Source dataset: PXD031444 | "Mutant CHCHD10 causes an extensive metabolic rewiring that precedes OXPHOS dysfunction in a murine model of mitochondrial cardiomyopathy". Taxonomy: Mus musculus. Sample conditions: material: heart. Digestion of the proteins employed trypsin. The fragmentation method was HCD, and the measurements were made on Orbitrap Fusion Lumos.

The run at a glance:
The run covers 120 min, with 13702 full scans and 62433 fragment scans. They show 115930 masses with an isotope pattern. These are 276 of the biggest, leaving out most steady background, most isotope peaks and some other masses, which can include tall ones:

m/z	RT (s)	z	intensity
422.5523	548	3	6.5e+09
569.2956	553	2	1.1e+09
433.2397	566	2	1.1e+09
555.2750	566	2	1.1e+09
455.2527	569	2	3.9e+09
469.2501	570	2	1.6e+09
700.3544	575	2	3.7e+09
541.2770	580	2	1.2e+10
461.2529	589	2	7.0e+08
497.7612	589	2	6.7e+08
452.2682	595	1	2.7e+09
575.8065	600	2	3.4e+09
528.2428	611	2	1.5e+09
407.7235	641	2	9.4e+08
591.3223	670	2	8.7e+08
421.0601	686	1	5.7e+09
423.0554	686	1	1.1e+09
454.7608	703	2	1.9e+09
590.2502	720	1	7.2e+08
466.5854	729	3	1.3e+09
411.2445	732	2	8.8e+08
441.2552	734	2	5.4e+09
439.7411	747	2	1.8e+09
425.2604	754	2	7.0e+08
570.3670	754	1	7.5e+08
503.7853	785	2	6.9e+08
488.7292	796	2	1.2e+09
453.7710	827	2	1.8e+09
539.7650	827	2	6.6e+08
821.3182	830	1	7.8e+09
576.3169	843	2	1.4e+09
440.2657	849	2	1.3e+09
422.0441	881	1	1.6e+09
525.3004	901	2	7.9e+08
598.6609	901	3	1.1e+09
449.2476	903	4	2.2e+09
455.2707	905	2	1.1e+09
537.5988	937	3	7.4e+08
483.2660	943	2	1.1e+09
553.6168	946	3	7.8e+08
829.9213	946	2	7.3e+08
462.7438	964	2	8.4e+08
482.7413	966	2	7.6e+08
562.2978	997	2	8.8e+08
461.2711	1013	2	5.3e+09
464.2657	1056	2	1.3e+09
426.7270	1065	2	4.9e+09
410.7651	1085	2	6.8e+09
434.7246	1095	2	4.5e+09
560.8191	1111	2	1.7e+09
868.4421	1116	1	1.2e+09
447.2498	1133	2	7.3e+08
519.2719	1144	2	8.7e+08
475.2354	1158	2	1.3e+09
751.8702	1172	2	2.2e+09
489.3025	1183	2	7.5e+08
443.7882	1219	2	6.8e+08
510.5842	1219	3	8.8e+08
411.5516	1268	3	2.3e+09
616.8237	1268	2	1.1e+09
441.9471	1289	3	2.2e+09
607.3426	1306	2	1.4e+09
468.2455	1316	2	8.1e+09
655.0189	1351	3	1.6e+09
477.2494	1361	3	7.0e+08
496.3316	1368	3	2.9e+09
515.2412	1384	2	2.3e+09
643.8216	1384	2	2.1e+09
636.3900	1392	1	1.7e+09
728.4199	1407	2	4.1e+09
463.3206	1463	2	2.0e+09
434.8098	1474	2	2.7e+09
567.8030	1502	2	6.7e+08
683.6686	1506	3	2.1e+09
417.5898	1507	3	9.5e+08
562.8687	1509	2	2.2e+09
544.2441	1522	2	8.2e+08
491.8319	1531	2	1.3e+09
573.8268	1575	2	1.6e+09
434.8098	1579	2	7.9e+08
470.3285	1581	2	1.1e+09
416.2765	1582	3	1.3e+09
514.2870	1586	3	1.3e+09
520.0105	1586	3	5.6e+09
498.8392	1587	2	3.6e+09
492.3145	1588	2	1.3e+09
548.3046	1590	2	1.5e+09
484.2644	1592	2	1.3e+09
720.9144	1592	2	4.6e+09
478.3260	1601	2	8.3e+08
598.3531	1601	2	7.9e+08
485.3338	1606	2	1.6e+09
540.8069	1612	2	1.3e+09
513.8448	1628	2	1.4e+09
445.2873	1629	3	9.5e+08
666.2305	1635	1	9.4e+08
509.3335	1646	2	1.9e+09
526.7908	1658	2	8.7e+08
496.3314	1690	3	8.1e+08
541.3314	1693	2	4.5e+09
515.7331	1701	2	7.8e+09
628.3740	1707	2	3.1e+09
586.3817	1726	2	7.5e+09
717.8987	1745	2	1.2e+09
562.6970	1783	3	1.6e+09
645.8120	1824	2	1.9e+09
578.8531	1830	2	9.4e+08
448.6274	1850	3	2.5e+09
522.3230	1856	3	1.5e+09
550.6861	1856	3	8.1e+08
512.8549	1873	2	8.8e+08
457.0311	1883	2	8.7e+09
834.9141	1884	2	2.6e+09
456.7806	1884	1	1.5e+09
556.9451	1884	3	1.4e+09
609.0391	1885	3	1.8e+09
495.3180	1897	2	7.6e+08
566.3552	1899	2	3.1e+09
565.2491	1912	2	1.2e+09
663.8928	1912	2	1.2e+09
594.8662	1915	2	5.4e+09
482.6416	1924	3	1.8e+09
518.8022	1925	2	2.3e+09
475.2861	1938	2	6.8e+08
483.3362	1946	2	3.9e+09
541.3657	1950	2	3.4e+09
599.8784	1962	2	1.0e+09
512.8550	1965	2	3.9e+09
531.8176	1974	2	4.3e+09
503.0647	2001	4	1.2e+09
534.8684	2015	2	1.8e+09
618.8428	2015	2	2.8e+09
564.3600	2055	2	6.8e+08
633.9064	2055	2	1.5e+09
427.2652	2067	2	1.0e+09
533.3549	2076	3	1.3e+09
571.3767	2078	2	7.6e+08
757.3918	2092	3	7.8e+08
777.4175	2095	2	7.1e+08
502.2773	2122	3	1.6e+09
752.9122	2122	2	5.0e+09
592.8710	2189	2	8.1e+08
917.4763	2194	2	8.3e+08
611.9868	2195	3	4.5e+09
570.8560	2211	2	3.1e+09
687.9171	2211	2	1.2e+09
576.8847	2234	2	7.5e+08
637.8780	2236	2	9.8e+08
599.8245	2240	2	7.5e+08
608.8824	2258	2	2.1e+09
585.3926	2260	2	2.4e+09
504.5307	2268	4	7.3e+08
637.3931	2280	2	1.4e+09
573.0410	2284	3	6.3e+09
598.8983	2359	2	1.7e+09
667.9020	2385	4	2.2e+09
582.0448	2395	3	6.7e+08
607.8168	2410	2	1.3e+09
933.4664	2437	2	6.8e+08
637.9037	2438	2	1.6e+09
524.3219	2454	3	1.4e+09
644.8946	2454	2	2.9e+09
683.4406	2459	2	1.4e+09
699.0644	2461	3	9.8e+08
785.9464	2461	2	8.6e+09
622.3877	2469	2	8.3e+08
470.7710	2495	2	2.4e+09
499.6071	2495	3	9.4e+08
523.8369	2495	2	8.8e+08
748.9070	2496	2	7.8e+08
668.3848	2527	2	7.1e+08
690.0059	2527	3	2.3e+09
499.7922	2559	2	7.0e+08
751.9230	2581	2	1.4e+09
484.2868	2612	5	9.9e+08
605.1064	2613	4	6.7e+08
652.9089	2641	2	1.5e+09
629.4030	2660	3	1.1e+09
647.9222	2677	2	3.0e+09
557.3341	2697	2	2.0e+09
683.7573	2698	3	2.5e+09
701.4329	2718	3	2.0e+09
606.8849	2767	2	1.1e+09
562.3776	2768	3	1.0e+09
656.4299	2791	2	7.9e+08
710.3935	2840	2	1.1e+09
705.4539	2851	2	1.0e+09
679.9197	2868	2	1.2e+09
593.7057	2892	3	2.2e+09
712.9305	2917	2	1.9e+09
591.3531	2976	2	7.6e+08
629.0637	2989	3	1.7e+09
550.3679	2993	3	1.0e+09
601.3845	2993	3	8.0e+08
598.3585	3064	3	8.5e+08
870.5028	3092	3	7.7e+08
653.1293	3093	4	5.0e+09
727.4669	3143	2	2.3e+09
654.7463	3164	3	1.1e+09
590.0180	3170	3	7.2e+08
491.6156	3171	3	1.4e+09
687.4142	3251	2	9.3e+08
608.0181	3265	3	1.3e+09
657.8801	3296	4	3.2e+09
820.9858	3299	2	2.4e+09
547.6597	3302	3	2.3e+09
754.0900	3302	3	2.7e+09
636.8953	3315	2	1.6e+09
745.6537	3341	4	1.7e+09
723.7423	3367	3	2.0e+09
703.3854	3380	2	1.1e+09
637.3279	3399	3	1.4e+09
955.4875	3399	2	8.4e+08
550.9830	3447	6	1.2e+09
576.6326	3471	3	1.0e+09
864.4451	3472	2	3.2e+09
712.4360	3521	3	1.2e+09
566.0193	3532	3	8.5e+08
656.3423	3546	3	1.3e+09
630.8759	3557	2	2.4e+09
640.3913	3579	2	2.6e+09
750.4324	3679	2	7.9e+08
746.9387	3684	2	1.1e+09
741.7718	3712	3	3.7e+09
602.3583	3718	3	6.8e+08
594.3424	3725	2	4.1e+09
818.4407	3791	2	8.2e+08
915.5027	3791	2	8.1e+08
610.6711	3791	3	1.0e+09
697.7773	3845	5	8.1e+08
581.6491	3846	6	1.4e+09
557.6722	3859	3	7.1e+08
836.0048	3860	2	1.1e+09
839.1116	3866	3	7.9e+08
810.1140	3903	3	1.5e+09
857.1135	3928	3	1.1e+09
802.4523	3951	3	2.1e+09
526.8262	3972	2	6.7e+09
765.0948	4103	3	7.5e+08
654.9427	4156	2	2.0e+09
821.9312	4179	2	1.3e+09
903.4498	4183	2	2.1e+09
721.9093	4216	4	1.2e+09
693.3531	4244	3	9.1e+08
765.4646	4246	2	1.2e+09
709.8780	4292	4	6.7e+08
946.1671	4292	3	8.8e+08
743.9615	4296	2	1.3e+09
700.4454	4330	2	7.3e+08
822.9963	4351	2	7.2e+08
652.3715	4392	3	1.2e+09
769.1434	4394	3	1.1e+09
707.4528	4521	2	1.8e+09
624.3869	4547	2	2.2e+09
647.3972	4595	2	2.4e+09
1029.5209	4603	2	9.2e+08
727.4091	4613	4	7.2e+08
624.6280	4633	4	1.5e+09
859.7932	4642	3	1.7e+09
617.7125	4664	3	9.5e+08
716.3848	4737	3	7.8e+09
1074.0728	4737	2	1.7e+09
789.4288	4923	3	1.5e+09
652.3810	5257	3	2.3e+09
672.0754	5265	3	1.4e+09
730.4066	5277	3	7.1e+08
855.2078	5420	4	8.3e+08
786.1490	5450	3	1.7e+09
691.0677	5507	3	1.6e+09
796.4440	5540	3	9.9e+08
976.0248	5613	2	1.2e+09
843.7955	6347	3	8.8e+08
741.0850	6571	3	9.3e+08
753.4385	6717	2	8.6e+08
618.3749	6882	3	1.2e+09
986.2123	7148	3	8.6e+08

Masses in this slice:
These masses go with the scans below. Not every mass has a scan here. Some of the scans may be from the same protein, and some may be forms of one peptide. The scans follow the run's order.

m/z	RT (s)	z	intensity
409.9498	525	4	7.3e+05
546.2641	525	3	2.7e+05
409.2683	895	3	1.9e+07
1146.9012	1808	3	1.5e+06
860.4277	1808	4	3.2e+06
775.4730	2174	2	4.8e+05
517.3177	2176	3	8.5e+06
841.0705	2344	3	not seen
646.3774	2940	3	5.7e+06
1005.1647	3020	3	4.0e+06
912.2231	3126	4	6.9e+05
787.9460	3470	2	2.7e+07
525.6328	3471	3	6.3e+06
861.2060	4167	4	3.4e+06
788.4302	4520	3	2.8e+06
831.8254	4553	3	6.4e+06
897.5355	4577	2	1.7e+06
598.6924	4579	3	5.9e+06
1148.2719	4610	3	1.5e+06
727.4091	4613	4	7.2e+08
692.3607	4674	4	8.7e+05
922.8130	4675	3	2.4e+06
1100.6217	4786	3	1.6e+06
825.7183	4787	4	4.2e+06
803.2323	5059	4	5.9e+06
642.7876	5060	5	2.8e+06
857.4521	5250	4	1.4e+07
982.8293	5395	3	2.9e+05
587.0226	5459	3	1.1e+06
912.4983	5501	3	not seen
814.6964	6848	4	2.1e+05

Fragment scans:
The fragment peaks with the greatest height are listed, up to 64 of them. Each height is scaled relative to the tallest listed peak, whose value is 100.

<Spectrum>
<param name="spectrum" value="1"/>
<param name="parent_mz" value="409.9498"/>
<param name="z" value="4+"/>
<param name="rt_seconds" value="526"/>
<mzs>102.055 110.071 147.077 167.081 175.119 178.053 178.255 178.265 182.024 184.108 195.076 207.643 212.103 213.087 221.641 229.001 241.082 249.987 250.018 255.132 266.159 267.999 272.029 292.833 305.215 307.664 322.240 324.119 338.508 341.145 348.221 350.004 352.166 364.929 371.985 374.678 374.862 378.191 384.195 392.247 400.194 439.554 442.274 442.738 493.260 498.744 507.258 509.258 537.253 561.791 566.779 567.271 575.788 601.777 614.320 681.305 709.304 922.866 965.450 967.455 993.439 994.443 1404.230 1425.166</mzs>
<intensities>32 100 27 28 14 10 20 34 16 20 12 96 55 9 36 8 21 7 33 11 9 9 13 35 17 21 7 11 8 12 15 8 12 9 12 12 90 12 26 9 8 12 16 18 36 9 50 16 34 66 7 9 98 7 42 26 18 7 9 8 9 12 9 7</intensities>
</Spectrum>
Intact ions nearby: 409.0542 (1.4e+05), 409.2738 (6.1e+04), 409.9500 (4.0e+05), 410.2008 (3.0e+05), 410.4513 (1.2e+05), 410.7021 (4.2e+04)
Top hit: [TMTpro]-HGDNREHPNEQ [98%]
From: C-terminal-binding protein 2 (Ctbp2, P56546)
Matched peaks: 102.06 E immonium, 110.07 H immonium, 147.08 y1, 221.64 b1++, 305.22 tag ion, 307.66 b3++, 338.51 b6+++, 341.15 internal-PNE, 384.20 b7+++, 400.19 internal-NRE, 442.27 b1, 442.74 b5++, 498.74 b6-NH3++, 507.26 b6++, 537.25 internal-NREH, 566.78 b7-H2O++, 567.27 b7-NH3++, 575.79 b7++, 614.32 b3

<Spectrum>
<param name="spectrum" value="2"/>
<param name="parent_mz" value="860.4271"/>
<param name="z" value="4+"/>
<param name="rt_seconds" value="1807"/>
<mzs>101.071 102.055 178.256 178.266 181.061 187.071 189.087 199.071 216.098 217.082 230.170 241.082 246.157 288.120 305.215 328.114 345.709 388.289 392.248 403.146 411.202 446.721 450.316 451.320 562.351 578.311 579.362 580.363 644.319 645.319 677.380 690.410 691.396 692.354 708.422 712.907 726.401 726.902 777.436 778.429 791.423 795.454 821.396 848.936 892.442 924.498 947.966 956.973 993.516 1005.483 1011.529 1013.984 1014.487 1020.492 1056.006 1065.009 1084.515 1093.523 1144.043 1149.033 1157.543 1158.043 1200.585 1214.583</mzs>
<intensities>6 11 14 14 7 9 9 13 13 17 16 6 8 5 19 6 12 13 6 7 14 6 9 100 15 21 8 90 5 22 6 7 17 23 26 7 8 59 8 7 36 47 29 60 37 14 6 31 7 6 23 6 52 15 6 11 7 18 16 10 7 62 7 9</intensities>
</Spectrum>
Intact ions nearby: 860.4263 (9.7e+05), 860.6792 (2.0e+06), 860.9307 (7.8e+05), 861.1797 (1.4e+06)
Top hit: [TMTpro]-SGENEAQK[TMTpro]EDSEDTGELSESQEK[TMTpro] [99%]
From: SH3 domain-binding glutamic acid-rich protein (Sh3bgr, Q9WUZ7)
Matched peaks: 101.07 Q immonium, 102.06 E immonium, 187.07 internal-GE, 189.09 internal-SE-CO, 199.07 internal-SE-H2O, 216.10 internal-SQ, 217.08 internal-SE, 288.12 internal-TGE, 305.22 tag ion, 345.71 y3-H2O++, 392.25 b1, 403.15 internal-EDTG, 451.32 y1, 562.35 y2-H2O, 578.31 b3, 580.36 y2, 677.38 internal-K[TMTpro]ED, 690.41 y3-H2O, 691.40 y3-NH3, 692.35 b4, 708.42 y3, 726.90 b8++, 777.44 y4-H2O, 778.43 y4-NH3, 791.42 b9++, 795.45 y4, 821.40 b5, 848.94 b10++, 892.44 b6, 924.50 y5, 947.97 b12-H2O++, 956.97 b12++, 993.52 y6-H2O, 1005.48 b13-H2O++, 1011.53 y6, 1014.49 b13++, 1020.49 b7, 1056.01 b14-H2O++, 1065.01 b14++, 1084.52 b15-H2O++, 1093.52 b15++, 1149.03 b16-H2O++, 1158.04 b16++, 1214.58 b17++

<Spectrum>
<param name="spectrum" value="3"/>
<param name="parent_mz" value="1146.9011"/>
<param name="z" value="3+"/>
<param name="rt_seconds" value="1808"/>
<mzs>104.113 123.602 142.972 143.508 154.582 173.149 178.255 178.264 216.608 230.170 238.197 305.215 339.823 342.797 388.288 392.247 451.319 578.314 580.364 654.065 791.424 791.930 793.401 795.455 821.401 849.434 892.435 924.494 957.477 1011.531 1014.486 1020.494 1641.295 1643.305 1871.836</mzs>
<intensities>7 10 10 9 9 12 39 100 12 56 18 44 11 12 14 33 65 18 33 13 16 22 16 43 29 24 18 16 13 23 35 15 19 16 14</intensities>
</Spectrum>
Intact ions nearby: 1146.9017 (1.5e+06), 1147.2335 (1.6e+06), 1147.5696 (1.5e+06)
The same neutral mass as scan 2, at another charge and at about the same time. Shared peaks include scan 2's b7, b9++, b13++, y1, y2, y4, y5 and y6.
Top hit: [TMTpro]-SGENEAQK[TMTpro]EDSEDTGELSESQEK[TMTpro] [99%]
From: SH3 domain-binding glutamic acid-rich protein (Sh3bgr, Q9WUZ7)
Matched peaks: 305.22 tag ion, 392.25 b1, 451.32 y1, 578.31 b3, 580.36 y2, 791.42 b9++, 791.93 b9++ M+1, 793.40 a5, 795.46 y4, 821.40 b5, 892.44 b6, 924.49 y5, 1011.53 y6, 1014.49 b13++, 1020.49 b7

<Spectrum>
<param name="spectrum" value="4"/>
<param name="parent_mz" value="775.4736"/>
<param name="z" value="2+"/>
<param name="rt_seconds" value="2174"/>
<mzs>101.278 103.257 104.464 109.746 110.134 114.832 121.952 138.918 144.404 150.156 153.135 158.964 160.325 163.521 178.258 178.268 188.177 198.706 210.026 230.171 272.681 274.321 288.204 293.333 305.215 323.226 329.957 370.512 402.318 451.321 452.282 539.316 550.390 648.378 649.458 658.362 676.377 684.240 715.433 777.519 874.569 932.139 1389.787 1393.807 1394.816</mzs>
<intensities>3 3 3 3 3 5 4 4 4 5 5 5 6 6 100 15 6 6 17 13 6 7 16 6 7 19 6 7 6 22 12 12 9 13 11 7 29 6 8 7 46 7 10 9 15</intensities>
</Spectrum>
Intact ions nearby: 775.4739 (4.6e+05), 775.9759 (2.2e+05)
Top hit: [TMTpro]-FSHPQVVK[TMTpro] [99%]
From: Glycosylphosphatidylinositol-anchored high density lipoprotein-binding protein 1 (Gpihbp1, Q9D1N2)
Matched peaks: 305.22 tag ion, 451.32 y1, 452.28 b1, 539.32 b2, 550.39 y2, 648.38 a3, 649.46 y3, 658.36 b3-H2O, 676.38 b3, 777.52 y4, 874.57 y5

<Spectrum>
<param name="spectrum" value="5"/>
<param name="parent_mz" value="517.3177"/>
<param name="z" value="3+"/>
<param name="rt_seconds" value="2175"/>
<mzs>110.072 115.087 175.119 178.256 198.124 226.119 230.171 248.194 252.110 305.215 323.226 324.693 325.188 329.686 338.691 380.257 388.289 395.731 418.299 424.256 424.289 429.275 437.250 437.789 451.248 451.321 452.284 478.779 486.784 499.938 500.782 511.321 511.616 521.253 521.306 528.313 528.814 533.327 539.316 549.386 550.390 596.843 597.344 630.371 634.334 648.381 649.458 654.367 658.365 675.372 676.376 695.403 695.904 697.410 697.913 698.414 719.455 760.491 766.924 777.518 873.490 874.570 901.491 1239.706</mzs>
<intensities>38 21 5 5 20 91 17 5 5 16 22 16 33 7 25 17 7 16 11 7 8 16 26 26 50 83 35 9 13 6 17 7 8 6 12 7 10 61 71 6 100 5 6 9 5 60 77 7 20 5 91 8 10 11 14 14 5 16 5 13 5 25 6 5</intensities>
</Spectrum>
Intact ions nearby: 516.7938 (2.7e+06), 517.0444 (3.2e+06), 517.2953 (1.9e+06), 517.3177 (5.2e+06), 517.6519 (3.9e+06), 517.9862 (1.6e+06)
Same neutral mass as scan 4, at another charge and at about the same time. Shared peaks include scan 4's b1, b2, b3, y1, y2, y3, y4 and y5.
Top hit: [TMTpro]-FSHPQVVK[TMTpro] [99%]
From: Glycosylphosphatidylinositol-anchored high density lipoprotein-binding protein 1 (Gpihbp1, Q9D1N2)
Matched peaks: 110.07 H immonium, 198.12 internal-PQ-CO, 226.12 internal-PQ, 305.22 tag ion, 325.19 internal-PQV, 329.69 b3-H2O++, 338.69 b3++, 424.26 internal-PQVV, 424.29 a1, 429.28 y5-NH3++, 437.79 y5++, 451.25 b5++, 451.32 y1, 452.28 b1, 500.78 b6++, 521.31 b2-H2O, 539.32 b2, 550.39 y2, 648.38 a3, 649.46 y3, 658.37 b3-H2O, 676.38 b3, 760.49 y4-NH3, 777.52 y4, 873.49 a5, 874.57 y5, 901.49 b5

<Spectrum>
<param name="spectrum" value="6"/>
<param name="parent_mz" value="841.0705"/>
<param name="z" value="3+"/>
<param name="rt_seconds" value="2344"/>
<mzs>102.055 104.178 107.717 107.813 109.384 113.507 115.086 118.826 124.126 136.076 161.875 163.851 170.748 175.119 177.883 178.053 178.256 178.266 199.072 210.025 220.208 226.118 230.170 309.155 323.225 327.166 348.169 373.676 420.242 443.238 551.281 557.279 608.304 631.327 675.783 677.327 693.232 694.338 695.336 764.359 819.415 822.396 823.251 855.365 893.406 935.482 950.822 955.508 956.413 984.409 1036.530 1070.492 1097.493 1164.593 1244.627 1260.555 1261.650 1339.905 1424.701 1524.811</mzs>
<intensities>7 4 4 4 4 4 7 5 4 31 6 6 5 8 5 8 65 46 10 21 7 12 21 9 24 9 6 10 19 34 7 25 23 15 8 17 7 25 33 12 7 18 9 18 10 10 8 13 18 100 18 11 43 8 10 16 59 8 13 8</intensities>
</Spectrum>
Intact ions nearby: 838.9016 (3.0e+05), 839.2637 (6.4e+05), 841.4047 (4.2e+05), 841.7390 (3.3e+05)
Top hit: [TMTpro]-DMGSC[Carbamidomethyl]EIYPQTIQHNPNGR [99%]
From: Coatomer subunit beta' (Copb2, O55029)
Matched peaks: 102.06 E immonium, 136.08 Y immonium, 175.12 y1, 226.12 internal-PQ, 309.16 internal-PQT-H2O, 327.17 internal-PQT, 420.24 b1, 443.24 y4, 551.28 b2, 557.28 y5, 608.30 b3, 631.33 y11++, 677.33 b4-H2O, 694.34 y6, 695.34 b4, 822.40 y7, 855.37 b5, 935.48 y8, 956.41 a6, 984.41 b6, 1036.53 y9, 1097.49 b7, 1164.59 y10, 1260.56 b8, 1261.65 y11, 1424.70 y12

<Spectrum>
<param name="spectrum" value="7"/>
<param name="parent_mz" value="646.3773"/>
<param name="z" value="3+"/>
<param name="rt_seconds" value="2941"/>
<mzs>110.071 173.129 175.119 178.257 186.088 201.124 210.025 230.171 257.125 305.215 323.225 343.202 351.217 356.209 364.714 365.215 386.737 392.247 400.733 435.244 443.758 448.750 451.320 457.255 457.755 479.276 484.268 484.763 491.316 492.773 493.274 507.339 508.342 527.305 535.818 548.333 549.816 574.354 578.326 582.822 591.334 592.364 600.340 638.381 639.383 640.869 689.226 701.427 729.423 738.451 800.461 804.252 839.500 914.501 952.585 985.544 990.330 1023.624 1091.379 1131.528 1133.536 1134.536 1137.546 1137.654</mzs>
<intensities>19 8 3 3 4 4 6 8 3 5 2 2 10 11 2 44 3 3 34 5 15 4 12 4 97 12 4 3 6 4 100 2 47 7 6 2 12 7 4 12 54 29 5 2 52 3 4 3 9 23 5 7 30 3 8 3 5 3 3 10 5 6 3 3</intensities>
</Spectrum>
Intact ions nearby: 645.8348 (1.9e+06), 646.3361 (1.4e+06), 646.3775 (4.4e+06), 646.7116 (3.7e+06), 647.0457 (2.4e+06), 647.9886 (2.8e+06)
Top hit: [TMTpro]-SVTHANALTVMGK[TMTpro] [99%]
From: Band 3 anion transport protein (Slc4a1, P04919)
Matched peaks: 110.07 H immonium, 173.13 internal-VT-CO, 186.09 internal-AN, 201.12 internal-VT, 257.13 internal-ANA, 305.22 tag ion, 356.21 b4-H2O++, 365.22 b4++, 392.25 b1, 400.73 b5++, 448.75 b6-H2O++, 451.32 y1, 457.76 b6++, 484.27 b7-H2O++, 484.76 b7-NH3++, 491.32 b2, 493.27 b7++, 508.34 y2, 549.82 b8++, 574.35 b3-H2O, 591.33 b9-H2O++, 592.36 b3, 600.34 b9++, 639.38 y3, 640.87 b10-H2O++, 701.43 a4, 729.42 b4, 738.45 y4, 800.46 b5, 839.50 y5, 914.50 b6, 952.59 y6, 985.54 b7, 1023.62 y7, 1137.65 y8

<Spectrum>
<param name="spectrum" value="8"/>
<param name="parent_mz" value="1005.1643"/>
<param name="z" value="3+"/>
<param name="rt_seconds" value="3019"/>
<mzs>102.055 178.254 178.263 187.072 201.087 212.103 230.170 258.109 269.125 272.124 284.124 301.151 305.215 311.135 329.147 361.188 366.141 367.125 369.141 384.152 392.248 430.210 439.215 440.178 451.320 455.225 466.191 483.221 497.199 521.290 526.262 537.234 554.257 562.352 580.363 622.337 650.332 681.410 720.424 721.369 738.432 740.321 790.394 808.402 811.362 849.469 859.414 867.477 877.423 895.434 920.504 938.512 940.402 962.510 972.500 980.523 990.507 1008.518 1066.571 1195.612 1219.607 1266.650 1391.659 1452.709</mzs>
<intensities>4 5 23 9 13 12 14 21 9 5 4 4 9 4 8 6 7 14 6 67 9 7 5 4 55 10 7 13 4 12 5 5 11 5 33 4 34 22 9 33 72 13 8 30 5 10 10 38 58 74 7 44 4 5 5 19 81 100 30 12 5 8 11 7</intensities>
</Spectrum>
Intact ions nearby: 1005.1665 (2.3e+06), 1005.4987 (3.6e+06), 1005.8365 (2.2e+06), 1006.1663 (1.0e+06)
Top hit: [TMTpro]-SEEASSLPNGDVAGEAEGAAEGTEK[TMTpro] [99%]
From: SH3 domain-binding glutamic acid-rich protein (Sh3bgr, Q9WUZ7)
Matched peaks: 102.06 E immonium, 187.07 internal-GE, 201.09 internal-EA, 212.10 internal-PN, 258.11 internal-AGE, 269.13 internal-PNG, 272.12 internal-GDV, 305.22 tag ion, 329.15 internal-AGEA, 384.15 internal-PNGD, 392.25 b1, 451.32 y1, 483.22 internal-PNGDV, 521.29 b2, 554.26 internal-PNGDVA, 562.35 y2-H2O, 580.36 y2, 622.34 a3, 650.33 b3, 681.41 y3, 720.42 y4-H2O, 721.37 b4, 738.43 y4, 790.39 b5-H2O, 808.40 b5, 849.47 y5-H2O, 867.48 y5, 877.42 b6-H2O, 895.43 b6, 920.50 y6-H2O, 938.51 y6, 980.52 a7, 990.51 b7-H2O, 1008.52 b7, 1066.57 y8, 1195.61 y9, 1219.61 b9, 1266.65 y10, 1391.66 b11, 1452.71 y12

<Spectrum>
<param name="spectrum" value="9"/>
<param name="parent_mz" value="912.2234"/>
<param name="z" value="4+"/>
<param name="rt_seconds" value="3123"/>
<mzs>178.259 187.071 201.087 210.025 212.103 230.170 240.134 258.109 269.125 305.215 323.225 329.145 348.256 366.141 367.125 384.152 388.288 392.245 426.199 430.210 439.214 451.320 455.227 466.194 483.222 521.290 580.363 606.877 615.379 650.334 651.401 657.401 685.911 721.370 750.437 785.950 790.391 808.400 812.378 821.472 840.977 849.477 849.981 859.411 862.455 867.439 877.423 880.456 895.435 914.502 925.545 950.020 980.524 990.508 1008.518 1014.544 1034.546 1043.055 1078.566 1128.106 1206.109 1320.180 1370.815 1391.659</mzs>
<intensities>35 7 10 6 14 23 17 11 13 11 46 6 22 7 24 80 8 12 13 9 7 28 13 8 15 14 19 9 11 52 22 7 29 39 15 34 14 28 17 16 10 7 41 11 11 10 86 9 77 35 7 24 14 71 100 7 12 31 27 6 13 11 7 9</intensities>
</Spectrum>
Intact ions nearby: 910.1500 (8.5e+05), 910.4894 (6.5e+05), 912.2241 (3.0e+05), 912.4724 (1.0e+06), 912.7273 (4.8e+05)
Relative to scan 8, the neutral mass is about 632.39 Da heavier. The peaks in common include that scan's b3, b4, b5, b6, b7, b11, y1 and y2. Moved by the same mass: that scan's y4 to 1370.82 (y7 here).
Top hit: [TMTpro]-SEEASSLPNGDVAGEAEGAAEGTEK[TMTpro]AEK[TMTpro] [99%]
From: SH3 domain-binding glutamic acid-rich protein (Sh3bgr, Q9WUZ7)
Matched peaks: 187.07 internal-GE, 201.09 internal-EA, 212.10 internal-PN, 258.11 internal-AGE, 269.13 internal-PNG, 305.22 tag ion, 329.15 internal-AGEA, 384.15 internal-PNGD, 392.25 b1, 451.32 y1, 483.22 internal-PNGDV, 521.29 b2, 580.36 y2, 606.88 y5++, 650.33 b3, 651.40 y3, 657.40 y6++, 685.91 y7++, 721.37 b4, 750.44 y8++, 785.95 y9++, 790.39 b5-H2O, 808.40 b5, 821.47 y10++, 840.98 y11-H2O++, 849.98 y11++, 867.44 a6, 877.42 b6-H2O, 895.44 b6, 914.50 y12++, 950.02 y13++, 980.52 a7, 990.51 b7-H2O, 1008.52 b7, 1014.54 y14++, 1034.55 y15-NH3++, 1043.06 y15++, 1078.57 y16++, 1128.11 y17++, 1370.82 y7, 1391.66 b11

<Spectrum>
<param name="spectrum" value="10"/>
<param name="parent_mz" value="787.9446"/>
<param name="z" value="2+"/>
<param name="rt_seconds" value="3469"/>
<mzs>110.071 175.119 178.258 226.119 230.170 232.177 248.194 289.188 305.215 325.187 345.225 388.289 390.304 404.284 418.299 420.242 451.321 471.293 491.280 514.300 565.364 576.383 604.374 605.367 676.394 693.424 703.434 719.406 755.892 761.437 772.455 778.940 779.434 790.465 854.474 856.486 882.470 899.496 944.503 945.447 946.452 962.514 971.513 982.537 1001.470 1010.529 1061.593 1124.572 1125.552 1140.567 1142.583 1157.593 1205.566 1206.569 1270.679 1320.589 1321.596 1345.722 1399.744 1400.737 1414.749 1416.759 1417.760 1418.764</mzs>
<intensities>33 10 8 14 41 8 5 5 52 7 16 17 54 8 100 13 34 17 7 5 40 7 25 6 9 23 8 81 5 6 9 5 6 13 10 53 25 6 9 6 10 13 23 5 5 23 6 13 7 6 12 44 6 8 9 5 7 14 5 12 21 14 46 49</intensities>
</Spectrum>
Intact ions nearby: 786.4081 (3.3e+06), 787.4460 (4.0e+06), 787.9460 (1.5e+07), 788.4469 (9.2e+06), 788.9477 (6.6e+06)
Top hit: [TMTpro]-IWDYQNK[TMTpro] [99%]
From: Coatomer subunit beta' (Copb2, O55029)
Matched peaks: 305.22 tag ion, 390.30 a1, 418.30 b1, 451.32 y1, 565.36 y2, 576.38 a2, 604.37 b2, 676.39 y3-NH3, 693.42 y3, 719.41 b3, 778.94 precursor-H2O++, 779.43 precursor-NH3++, 854.47 a4, 856.49 y4, 882.47 b4, 971.51 y5, 982.54 a5, 1010.53 b5, 1124.57 b6, 1140.57 y6-NH3, 1157.59 y6

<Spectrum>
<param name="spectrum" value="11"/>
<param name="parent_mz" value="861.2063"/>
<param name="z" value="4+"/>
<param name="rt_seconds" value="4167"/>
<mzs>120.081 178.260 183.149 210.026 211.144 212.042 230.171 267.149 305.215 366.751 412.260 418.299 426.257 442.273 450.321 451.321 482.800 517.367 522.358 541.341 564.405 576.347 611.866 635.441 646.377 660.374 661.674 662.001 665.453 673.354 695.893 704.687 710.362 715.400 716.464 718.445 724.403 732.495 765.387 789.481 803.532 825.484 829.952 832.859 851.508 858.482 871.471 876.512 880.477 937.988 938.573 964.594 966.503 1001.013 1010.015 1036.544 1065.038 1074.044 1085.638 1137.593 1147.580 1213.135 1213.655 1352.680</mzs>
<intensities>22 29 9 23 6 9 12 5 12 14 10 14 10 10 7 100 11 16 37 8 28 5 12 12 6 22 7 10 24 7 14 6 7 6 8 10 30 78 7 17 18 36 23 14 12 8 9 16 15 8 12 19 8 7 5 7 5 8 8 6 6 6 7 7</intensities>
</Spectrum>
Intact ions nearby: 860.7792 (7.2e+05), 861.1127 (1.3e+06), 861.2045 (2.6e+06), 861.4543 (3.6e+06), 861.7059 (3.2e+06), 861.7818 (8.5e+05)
Top hit: [TMTpro]-HVGPGVLSM[Oxidation]ANAGPNTNGSQFFIC[Carbamidomethyl]TIK[TMTpro] [90%]
From: Peptidyl-prolyl cis-trans isomerase F, mitochondrial (Ppif, Q99KR7)
Matched peaks: 120.08 F immonium, 305.22 tag ion, 426.26 b6++, 442.27 b1, 451.32 y1, 482.80 b7++, 541.34 b2, 564.41 y2, 665.45 y3, 715.40 y9-H2O++, 724.40 y9++, 825.48 y4, 851.51 b6, 938.57 y5, 964.59 b7, 1085.64 y6

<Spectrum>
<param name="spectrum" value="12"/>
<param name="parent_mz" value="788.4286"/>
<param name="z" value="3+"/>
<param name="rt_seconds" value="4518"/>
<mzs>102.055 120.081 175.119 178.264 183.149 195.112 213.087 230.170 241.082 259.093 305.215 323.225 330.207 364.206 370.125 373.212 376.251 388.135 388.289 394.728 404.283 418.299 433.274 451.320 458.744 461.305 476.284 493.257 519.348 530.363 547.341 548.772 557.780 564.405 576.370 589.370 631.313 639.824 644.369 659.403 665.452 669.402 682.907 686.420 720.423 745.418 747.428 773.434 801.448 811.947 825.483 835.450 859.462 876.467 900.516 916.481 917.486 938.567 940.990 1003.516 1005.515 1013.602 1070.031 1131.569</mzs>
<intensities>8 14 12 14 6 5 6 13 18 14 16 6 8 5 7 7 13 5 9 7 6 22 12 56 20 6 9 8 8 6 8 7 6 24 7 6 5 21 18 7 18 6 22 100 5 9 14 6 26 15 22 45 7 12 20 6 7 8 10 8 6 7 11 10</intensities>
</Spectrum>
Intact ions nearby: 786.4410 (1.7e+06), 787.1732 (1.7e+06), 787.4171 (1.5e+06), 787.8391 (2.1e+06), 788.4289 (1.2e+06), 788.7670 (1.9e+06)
Against scan 11, the neutral mass is about 1078.53 Da lighter. Shared peaks include scan 11's y1, y2, y3, y4 and y5.
Top hit: [TMTpro]-AGPNTNGSQFFIC[Carbamidomethyl]TIK[TMTpro] [99%]
From: Peptidyl-prolyl cis-trans isomerase F, mitochondrial (Ppif, Q99KR7)
Matched peaks: 120.08 F immonium, 305.22 tag ion, 376.25 b1, 433.27 b2, 451.32 y1, 564.41 y2, 644.37 b4, 665.45 y3, 745.42 b5, 825.48 y4, 859.46 b6, 916.48 b7, 917.49 y13++, 938.57 y5, 1003.52 b8, 1131.57 b9

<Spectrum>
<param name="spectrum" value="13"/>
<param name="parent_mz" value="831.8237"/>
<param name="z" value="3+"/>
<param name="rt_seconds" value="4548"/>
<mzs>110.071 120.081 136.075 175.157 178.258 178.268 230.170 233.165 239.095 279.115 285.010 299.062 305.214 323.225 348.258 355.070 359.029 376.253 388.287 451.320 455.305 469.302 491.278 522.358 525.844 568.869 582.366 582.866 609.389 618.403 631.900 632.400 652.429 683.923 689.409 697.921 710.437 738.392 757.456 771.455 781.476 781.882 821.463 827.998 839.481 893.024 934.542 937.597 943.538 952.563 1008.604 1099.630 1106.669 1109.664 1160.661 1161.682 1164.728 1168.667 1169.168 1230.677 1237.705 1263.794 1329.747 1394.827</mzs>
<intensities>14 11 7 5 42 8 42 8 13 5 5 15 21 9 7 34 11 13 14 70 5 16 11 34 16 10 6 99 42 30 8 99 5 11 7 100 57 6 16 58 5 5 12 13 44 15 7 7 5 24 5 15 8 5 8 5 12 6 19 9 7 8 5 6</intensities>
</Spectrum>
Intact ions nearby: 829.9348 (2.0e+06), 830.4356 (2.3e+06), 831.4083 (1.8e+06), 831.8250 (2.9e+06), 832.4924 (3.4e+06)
Top hit: [TMTpro]-AK[TMTpro]ELNVMFIETSAK[TMTpro] [99%]
From: Ras-related protein Rab-6A (Rab6a, P35279)
Matched peaks: 120.08 F immonium, 279.12 internal-MF, 305.21 tag ion, 348.26 a1, 376.25 b1, 451.32 y1, 469.30 b3++, 522.36 y2, 525.84 b4++, 582.87 b5++, 609.39 y3, 632.40 b6++, 689.41 b7-NH3++, 697.92 b7++, 710.44 y4, 771.46 b8++, 821.46 y5-H2O, 828.00 b9++, 839.48 y5, 937.60 b3, 952.56 y6, 1099.63 y7, 1164.73 b5, 1230.68 y8, 1263.79 b6, 1329.75 y9, 1394.83 b7

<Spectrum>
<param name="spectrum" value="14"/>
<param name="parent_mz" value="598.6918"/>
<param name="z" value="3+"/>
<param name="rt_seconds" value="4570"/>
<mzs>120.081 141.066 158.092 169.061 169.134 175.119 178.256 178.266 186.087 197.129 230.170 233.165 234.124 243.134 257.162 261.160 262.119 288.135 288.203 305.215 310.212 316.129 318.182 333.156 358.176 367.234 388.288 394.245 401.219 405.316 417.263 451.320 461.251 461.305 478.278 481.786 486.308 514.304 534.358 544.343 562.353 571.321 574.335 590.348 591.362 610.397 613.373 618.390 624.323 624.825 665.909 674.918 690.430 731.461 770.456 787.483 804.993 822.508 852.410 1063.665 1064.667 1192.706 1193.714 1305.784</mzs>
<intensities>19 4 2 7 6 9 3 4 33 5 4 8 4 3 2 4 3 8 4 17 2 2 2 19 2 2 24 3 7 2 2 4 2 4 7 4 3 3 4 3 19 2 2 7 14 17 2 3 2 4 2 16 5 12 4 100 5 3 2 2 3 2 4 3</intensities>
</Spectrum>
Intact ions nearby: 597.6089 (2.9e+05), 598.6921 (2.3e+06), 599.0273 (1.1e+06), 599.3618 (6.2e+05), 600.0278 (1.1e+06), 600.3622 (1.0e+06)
Top hit: ANFLEK[TMTpro]PVLGFVR [99%]
From: Band 3 anion transport protein (Slc4a1, P04919)
Matched peaks: 120.08 F immonium, 158.09 a2, 169.06 b2-NH3, 169.13 internal-PV-CO, 175.12 y1, 186.09 b2, 197.13 internal-PV, 233.17 internal-FL-CO, 234.12 internal-NF-CO, 243.13 internal-LE, 257.16 y2-NH3, 261.16 internal-FL, 262.12 internal-NF, 305.22 tag ion, 310.21 internal-PVL, 316.13 b3-NH3, 318.18 internal-LGF, 333.16 b3, 367.23 internal-PVLG, 394.25 y7++, 461.25 y4-NH3, 478.28 y4, 514.30 internal-PVLGF, 534.36 internal-EK[TMTpro]-CO, 544.34 internal-EK[TMTpro]-H2O, 562.35 internal-EK[TMTpro], 574.34 y5-NH3, 591.36 y5, 610.40 y8++, 613.37 internal-PVLGFV, 665.91 y9-H2O++, 674.92 y9++, 690.43 y6, 731.46 y10++, 770.46 y7-NH3, 787.48 y7, 804.99 y11++, 822.51 internal-FLEK[TMTpro]

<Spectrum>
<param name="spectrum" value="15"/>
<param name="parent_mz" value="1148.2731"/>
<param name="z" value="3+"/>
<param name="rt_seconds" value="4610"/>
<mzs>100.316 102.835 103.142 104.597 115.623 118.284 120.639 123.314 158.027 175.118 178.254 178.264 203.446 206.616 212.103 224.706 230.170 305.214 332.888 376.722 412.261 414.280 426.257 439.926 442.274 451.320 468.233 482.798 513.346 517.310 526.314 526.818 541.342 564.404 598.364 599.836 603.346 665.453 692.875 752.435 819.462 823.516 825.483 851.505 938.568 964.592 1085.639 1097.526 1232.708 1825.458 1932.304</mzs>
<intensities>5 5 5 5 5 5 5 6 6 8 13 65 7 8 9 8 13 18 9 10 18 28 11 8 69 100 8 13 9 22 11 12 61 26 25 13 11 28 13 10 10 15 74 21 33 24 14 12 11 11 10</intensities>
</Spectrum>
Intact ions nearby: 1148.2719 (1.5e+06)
Top hit: [TMTpro]-HVGPGVLSM[Oxidation]ANAGPNTNGSQFFIC[Carbamidomethyl]TIK[TMTpro] at M+1 [80%]; alternatively [TMTpro]-HVGPGVLSM[Oxidation]AN[Deamidated]AGPNTNGSQFFIC[Carbamidomethyl]TIK[TMTpro] [10%]; alternatively [TMTpro]-HVGPGVLSM[Oxidation]ANAGPNTN[Deamidated]GSQFFIC[Carbamidomethyl]TIK[TMTpro] [5%]
From: Peptidyl-prolyl cis-trans isomerase F, mitochondrial (Ppif, Q99KR7)
Matched peaks (best match): 212.10 internal-PN, 305.21 tag ion, 376.72 b5++, 414.28 a1, 426.26 b6++, 442.27 b1, 451.32 y1, 482.80 b7++, 513.35 a2, 517.31 b8-H2O++, 526.31 b8++, 526.82 b8++ M+1, 541.34 b2, 564.40 y2, 598.36 b3, 599.84 b9++, 665.45 y3, 752.44 b5, 823.52 a6, 825.48 y4, 851.51 b6, 938.57 y5, 964.59 b7, 1085.64 y6, 1232.71 y7

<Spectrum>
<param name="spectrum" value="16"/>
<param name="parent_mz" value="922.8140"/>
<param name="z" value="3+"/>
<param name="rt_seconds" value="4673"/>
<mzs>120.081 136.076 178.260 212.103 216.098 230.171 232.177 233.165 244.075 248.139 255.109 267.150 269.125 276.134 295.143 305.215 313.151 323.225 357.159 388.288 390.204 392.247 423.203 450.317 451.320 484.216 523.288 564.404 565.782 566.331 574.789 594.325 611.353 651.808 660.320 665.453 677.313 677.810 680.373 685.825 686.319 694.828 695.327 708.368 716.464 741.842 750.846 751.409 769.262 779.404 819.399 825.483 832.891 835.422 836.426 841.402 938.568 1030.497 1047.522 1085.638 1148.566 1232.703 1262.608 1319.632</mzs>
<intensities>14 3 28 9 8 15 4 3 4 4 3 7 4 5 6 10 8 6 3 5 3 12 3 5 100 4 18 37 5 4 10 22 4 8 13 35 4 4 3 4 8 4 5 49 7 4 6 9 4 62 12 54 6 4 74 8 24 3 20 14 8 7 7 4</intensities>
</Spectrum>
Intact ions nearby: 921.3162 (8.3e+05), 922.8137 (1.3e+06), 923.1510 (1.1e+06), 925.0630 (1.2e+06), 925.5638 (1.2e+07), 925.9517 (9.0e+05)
Relative to scan 12, this peptide measures about 403.16 Da heavier. The peaks in common include scan 12's y1, y2, y3, y4 and y5. Moved by the same mass: scan 12's b1 to 779.40 (b5 here), b2 to 836.43 (b6 here), b4 to 1047.52 (b8 here), b5 to 1148.57 (b9 here), b6 to 1262.61 (b10 here).
Top hit: [TMTpro]-SMANAGPNTNGSQFFIC[Carbamidomethyl]TIK[TMTpro] [99%]
From: Peptidyl-prolyl cis-trans isomerase F, mitochondrial (Ppif, Q99KR7)
Matched peaks: 120.08 F immonium, 212.10 internal-PN, 216.10 internal-NT, 248.14 internal-QF-CO, 267.15 internal-FF-CO, 269.13 internal-GPN, 276.13 internal-QF, 295.14 internal-FF, 305.22 tag ion, 313.15 internal-PNT, 392.25 b1, 423.20 internal-QFF, 451.32 y1, 484.22 internal-PNTNG, 523.29 b2, 564.40 y2, 566.33 a3, 594.33 b3, 665.45 y3, 680.37 a4, 708.37 b4, 751.41 a5, 779.40 b5, 819.40 b6-NH3, 825.48 y4, 836.43 b6, 938.57 y5, 1030.50 b8-NH3, 1047.52 b8, 1085.64 y6, 1148.57 b9, 1232.70 y7, 1262.61 b10, 1319.63 b11

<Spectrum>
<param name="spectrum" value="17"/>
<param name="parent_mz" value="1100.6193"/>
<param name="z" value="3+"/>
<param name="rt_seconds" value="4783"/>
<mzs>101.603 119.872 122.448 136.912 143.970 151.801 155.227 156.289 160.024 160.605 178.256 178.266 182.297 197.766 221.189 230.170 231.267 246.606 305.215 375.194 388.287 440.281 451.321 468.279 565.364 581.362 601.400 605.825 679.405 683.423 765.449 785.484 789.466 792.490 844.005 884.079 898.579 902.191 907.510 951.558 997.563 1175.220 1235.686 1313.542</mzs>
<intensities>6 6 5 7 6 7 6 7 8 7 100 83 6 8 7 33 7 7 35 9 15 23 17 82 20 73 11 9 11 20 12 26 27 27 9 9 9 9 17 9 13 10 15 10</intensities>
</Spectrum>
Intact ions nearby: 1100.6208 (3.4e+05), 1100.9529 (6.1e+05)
Top hit: [TMTpro]-YLPSPAK[TMTpro]PDPNLYNTLDLNGGK[TMTpro] [99%]
From: Band 3 anion transport protein (Slc4a1, P04919)
Matched peaks: 305.22 tag ion, 440.28 a1, 451.32 y1, 468.28 b1, 565.36 y3, 581.36 b2, 601.40 internal-PAK[TMTpro], 679.41 y4, 683.42 b7++, 765.45 b4, 785.48 internal-PSPAK[TMTpro], 789.47 b9++, 792.49 y5, 907.51 y6, 951.56 b12++, 1235.69 y9

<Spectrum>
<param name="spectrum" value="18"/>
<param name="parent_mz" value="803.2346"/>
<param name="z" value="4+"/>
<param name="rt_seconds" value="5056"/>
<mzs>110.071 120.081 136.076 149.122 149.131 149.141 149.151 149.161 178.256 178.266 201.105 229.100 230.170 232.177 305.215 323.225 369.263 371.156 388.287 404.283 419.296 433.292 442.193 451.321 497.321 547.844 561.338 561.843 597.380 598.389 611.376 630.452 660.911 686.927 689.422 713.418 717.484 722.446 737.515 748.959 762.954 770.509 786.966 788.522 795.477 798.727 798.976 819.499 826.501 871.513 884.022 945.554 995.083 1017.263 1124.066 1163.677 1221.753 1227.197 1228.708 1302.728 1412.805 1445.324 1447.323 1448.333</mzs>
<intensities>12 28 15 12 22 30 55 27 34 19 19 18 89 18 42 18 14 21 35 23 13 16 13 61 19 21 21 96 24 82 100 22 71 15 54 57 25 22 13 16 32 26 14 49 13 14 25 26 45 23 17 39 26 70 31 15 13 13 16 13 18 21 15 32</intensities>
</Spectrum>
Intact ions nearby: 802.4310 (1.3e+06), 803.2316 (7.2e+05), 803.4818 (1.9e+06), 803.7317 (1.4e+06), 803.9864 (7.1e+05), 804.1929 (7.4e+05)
Top hit: [TMTpro]-K[TMTpro]QQEVVGFLEANK[TMTpro]IDFK[TMTpro] [99%]
From: SH3 domain-binding glutamic acid-rich protein (Sh3bgr, Q9WUZ7)
Matched peaks: 120.08 F immonium, 305.22 tag ion, 369.26 b1++, 433.29 b2++, 451.32 y1, 497.32 b3++, 561.84 b4++, 598.39 y2, 611.38 b5++, 660.91 b6++, 686.93 y6++, 689.42 b7++, 713.42 y3, 722.45 y7++, 737.52 b1, 762.95 b8++, 786.97 y8++, 795.48 b13+++, 798.73 precursor-H2O++++, 798.98 precursor-NH3++++, 819.50 b9++, 826.50 y4, 871.51 b15+++, 884.02 b10++, 945.55 y11++, 995.08 y12++, 1221.75 b5

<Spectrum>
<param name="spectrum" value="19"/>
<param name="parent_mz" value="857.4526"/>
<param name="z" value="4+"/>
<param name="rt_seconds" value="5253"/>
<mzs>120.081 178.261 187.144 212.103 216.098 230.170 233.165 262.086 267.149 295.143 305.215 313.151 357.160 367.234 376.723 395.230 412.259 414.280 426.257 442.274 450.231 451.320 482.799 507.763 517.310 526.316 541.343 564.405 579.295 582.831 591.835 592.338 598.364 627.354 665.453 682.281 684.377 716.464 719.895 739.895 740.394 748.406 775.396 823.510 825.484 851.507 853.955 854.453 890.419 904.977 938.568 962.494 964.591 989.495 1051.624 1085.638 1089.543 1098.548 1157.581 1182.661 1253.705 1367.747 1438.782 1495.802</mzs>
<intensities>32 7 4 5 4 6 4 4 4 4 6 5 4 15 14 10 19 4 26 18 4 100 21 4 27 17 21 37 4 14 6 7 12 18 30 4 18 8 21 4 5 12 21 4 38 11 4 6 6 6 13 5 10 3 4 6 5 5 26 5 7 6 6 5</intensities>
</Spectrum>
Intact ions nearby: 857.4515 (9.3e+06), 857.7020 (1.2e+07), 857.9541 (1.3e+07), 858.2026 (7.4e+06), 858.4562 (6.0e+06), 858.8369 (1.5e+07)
Compared with scan 11, the neutral mass is about 15.01 Da lighter. The peaks in common include that scan's b7, b7++, y1, y2, y3, y4, y5 and y6.
Top hit: [TMTpro]-HVGPGVLSMANAGPNTN[Deamidated]GSQFFIC[Carbamidomethyl]TIK[TMTpro] [60%]; alternatively [TMTpro]-HVGPGVLSMANAGPN[Deamidated]TNGSQFFIC[Carbamidomethyl]TIK[TMTpro] [30%]
From: Peptidyl-prolyl cis-trans isomerase F, mitochondrial (Ppif, Q99KR7)
Matched peaks (best match): 120.08 F immonium, 212.10 internal-PN, 216.10 internal-NT, 262.09 internal-C[Carbamidomethyl]T, 267.15 internal-FF-CO, 295.14 internal-FF, 305.22 tag ion, 313.15 internal-PNT, 367.23 internal-PGVL, 376.72 b5++, 414.28 a1, 426.26 b6++, 442.27 b1, 451.32 y1, 482.80 b7++, 517.31 b8-H2O++, 526.32 b8++, 541.34 b2, 564.41 y2, 582.83 b9-H2O++, 591.84 b9++, 592.34 b9++ M+1, 598.36 b3, 627.35 b10++, 665.45 y3, 684.38 b11++, 719.90 b12++, 739.90 b13-NH3++, 740.39 b13-NH3++ M+1, 748.41 b13++, 823.51 a6, 825.48 y4, 851.51 b6, 853.96 b15++, 854.45 b15++ M+1, 938.57 y5, 964.59 b7, 1051.62 b8, 1085.64 y6, 1089.54 b20-NH3++, 1182.66 b9, 1253.71 b10, 1367.75 b11, 1438.78 b12, 1495.80 b13

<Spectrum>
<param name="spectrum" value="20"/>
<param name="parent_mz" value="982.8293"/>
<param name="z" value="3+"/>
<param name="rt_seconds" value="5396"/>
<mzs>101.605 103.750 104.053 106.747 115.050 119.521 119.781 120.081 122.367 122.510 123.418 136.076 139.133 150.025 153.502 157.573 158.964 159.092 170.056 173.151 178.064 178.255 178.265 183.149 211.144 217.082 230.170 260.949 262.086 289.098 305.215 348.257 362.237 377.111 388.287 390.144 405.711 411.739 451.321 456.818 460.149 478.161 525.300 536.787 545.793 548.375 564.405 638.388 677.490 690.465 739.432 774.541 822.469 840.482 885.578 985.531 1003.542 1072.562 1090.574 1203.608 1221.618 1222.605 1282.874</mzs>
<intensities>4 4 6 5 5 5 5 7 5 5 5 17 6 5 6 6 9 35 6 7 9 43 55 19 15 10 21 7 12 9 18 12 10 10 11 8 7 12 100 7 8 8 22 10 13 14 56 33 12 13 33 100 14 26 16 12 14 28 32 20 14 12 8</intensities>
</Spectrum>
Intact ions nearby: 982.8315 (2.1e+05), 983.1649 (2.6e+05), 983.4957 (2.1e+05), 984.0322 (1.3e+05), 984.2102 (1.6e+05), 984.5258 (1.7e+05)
Top hit: [TMTpro]-GYLTTYSMWC[Carbamidomethyl]TDTC[Carbamidomethyl]QPIIK[TMTpro] [99%]
From: Glycosylphosphatidylinositol-anchored high density lipoprotein-binding protein 1 (Gpihbp1, Q9D1N2)
Matched peaks: 104.05 M immonium, 136.08 Y immonium, 159.09 W immonium, 183.15 internal-PI-CO, 211.14 internal-PI, 217.08 internal-TD, 262.09 internal-C[Carbamidomethyl]T, 289.10 internal-C[Carbamidomethyl]Q, 305.22 tag ion, 362.24 b1, 377.11 internal-C[Carbamidomethyl]TD, 390.14 internal-TC[Carbamidomethyl]Q, 451.32 y1, 478.16 internal-MWC[Carbamidomethyl], 525.30 b2, 564.41 y2, 638.39 b3, 677.49 y3, 739.43 b4, 774.54 y4, 822.47 b5-H2O, 840.48 b5, 885.58 y5-NH3, 985.53 b6-H2O, 1003.54 b6, 1072.56 b7-H2O, 1090.57 b7, 1203.61 b8-H2O, 1221.62 b8

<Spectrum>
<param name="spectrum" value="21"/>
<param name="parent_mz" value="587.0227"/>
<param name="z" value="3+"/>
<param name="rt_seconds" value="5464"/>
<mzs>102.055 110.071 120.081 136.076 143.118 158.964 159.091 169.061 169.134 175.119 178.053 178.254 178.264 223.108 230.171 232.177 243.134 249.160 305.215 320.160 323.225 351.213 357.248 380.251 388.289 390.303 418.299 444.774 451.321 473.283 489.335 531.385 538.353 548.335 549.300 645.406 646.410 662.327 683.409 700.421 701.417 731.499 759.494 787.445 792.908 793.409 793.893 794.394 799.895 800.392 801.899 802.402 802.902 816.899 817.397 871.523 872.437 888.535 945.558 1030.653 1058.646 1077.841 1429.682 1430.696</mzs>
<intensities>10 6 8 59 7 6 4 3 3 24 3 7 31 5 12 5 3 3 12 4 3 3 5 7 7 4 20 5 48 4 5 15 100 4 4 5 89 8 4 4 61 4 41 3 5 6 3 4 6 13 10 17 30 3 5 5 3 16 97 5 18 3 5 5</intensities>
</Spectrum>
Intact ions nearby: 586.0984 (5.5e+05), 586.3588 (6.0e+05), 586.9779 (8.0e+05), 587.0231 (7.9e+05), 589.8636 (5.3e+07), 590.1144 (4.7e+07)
Top hit: [TMTpro]-LLDIEGLYSK[TMTpro] [99%]
From: MKIAA0225 protein (Nup205, Q6ZQG1)
Matched peaks: 102.06 E immonium, 136.08 Y immonium, 243.13 internal-IE, 305.22 tag ion, 351.21 y3++, 390.30 a1, 418.30 b1, 451.32 y1, 531.39 b2, 538.35 y2, 646.41 b3, 683.41 y3-H2O, 701.42 y3, 731.50 a4, 759.49 b4, 871.52 y5, 888.54 b5, 945.56 b6, 1030.65 a7, 1058.65 b7

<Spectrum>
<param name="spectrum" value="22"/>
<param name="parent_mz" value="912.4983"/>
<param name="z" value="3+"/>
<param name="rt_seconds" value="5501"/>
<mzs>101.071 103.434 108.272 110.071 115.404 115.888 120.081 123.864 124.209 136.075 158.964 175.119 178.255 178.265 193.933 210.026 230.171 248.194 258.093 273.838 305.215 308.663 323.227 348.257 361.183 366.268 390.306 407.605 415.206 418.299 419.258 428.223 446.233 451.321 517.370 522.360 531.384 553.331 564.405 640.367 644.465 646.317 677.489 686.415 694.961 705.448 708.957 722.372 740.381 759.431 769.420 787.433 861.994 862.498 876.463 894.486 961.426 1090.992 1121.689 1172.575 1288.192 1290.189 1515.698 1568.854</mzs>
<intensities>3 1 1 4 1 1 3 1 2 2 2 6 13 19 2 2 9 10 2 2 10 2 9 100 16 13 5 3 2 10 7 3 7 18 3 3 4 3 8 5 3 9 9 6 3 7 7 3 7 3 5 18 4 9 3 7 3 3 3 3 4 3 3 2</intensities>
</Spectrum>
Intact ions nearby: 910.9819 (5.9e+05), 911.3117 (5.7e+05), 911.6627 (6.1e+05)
Top hit: no confident match

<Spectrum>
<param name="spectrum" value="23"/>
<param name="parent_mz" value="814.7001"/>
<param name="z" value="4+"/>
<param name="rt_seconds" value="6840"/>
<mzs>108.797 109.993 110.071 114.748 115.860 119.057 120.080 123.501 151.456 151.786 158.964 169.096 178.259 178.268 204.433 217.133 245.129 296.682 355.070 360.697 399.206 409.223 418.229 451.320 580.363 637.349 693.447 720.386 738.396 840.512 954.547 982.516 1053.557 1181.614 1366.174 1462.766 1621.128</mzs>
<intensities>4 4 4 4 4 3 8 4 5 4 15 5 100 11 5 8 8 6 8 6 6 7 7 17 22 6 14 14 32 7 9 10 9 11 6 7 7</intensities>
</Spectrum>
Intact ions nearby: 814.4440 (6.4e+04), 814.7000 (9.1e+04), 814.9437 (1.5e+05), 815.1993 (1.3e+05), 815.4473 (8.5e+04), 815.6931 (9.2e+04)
Top hit: [TMTpro]-SGTSTPFAQPSPAAPGMLVVTNFLEK[TMTpro] [90%]
From: ATPase family gene 2 protein homolog A (Afg2a, Q3UMC0)
Matched peaks: 120.08 F immonium, 169.10 internal-PA, 217.13 internal-PF-CO, 245.13 internal-PF, 399.21 internal-PGML, 451.32 y1, 580.36 y2, 637.35 b4, 693.45 y3, 720.39 b5-H2O, 738.40 b5, 840.51 y4, 982.52 b7, 1053.56 b8, 1181.61 b9

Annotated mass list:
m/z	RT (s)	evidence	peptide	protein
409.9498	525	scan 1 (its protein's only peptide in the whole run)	[TMTpro]-HGDNREHPNEQ	Ctbp2 (rests on one peptide)
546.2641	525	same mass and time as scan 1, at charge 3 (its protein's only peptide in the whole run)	[TMTpro]-HGDNREHPNEQ	Ctbp2 (rests on one peptide)
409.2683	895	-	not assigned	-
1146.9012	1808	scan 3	[TMTpro]-SGENEAQK[TMTpro]EDSEDTGELSESQEK[TMTpro]	Sh3bgr
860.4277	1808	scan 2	[TMTpro]-SGENEAQK[TMTpro]EDSEDTGELSESQEK[TMTpro]	Sh3bgr
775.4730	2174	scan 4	[TMTpro]-FSHPQVVK[TMTpro]	Gpihbp1
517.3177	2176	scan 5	[TMTpro]-FSHPQVVK[TMTpro]	Gpihbp1
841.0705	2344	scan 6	[TMTpro]-DMGSC[Carbamidomethyl]EIYPQTIQHNPNGR	Copb2
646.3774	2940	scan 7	[TMTpro]-SVTHANALTVMGK[TMTpro]	Slc4a1
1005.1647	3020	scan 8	[TMTpro]-SEEASSLPNGDVAGEAEGAAEGTEK[TMTpro]	Sh3bgr
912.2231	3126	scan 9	[TMTpro]-SEEASSLPNGDVAGEAEGAAEGTEK[TMTpro]AEK[TMTpro]	Sh3bgr
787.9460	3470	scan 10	[TMTpro]-IWDYQNK[TMTpro]	Copb2
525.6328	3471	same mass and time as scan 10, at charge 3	[TMTpro]-IWDYQNK[TMTpro]	Copb2
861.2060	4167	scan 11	[TMTpro]-HVGPGVLSM[Oxidation]ANAGPNTNGSQFFIC[Carbamidomethyl]TIK[TMTpro]	Ppif
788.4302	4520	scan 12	[TMTpro]-AGPNTNGSQFFIC[Carbamidomethyl]TIK[TMTpro]	Ppif
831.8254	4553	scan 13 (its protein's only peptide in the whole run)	[TMTpro]-AK[TMTpro]ELNVMFIETSAK[TMTpro]	Rab6a (rests on one peptide)
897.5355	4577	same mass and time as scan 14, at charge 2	ANFLEK[TMTpro]PVLGFVR	Slc4a1
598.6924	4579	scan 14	ANFLEK[TMTpro]PVLGFVR	Slc4a1
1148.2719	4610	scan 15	[TMTpro]-HVGPGVLSM[Oxidation]ANAGPNTNGSQFFIC[Carbamidomethyl]TIK[TMTpro] at M+1 (uncertain)	Ppif
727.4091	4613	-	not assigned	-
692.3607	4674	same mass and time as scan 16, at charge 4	[TMTpro]-SMANAGPNTNGSQFFIC[Carbamidomethyl]TIK[TMTpro]	Ppif
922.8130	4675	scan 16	[TMTpro]-SMANAGPNTNGSQFFIC[Carbamidomethyl]TIK[TMTpro]	Ppif
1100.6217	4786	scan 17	[TMTpro]-YLPSPAK[TMTpro]PDPNLYNTLDLNGGK[TMTpro]	Slc4a1
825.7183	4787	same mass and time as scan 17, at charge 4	[TMTpro]-YLPSPAK[TMTpro]PDPNLYNTLDLNGGK[TMTpro]	Slc4a1
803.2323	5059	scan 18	[TMTpro]-K[TMTpro]QQEVVGFLEANK[TMTpro]IDFK[TMTpro]	Sh3bgr
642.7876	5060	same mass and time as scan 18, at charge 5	[TMTpro]-K[TMTpro]QQEVVGFLEANK[TMTpro]IDFK[TMTpro]	Sh3bgr
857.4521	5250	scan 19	[TMTpro]-HVGPGVLSMANAGPNTN[Deamidated]GSQFFIC[Carbamidomethyl]TIK[TMTpro] (site uncertain)	Ppif
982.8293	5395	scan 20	[TMTpro]-GYLTTYSMWC[Carbamidomethyl]TDTC[Carbamidomethyl]QPIIK[TMTpro]	Gpihbp1
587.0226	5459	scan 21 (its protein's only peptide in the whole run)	[TMTpro]-LLDIEGLYSK[TMTpro]	Nup205 (rests on one peptide)
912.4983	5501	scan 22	not assigned	-
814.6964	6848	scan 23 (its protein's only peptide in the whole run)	[TMTpro]-SGTSTPFAQPSPAAPGMLVVTNFLEK[TMTpro]	Afg2a (rests on one peptide)

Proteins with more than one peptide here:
- Scans 2, 3, 8, 9 and 18: 4 peptides of SH3 domain-binding glutamic acid-rich protein (Sh3bgr, Q9WUZ7). These scans cover residues 19-35 and 108-158 of its 214 residues.
- Scans 4, 5 and 20: 2 peptides of Glycosylphosphatidylinositol-anchored high density lipoprotein-binding protein 1 (Gpihbp1, Q9D1N2). These scans cover residues 100-118 and 169-176 of its 228 residues.
- Scans 6 and 10: 2 peptides of Coatomer subunit beta' (Copb2, O55029). These scans cover residues 213-219 and 347-365 of its 905 residues.
- Scans 7, 14 and 17: 3 peptides of Band 3 anion transport protein (Slc4a1, P04919). These scans cover residues 247-259, 360-381 and 749-761 of its 929 residues.
- Scans 11, 12, 15, 16 and 19: 3 peptides of Peptidyl-prolyl cis-trans isomerase F, mitochondrial (Ppif, Q99KR7). These scans cover residues 133-159 of its 206 residues.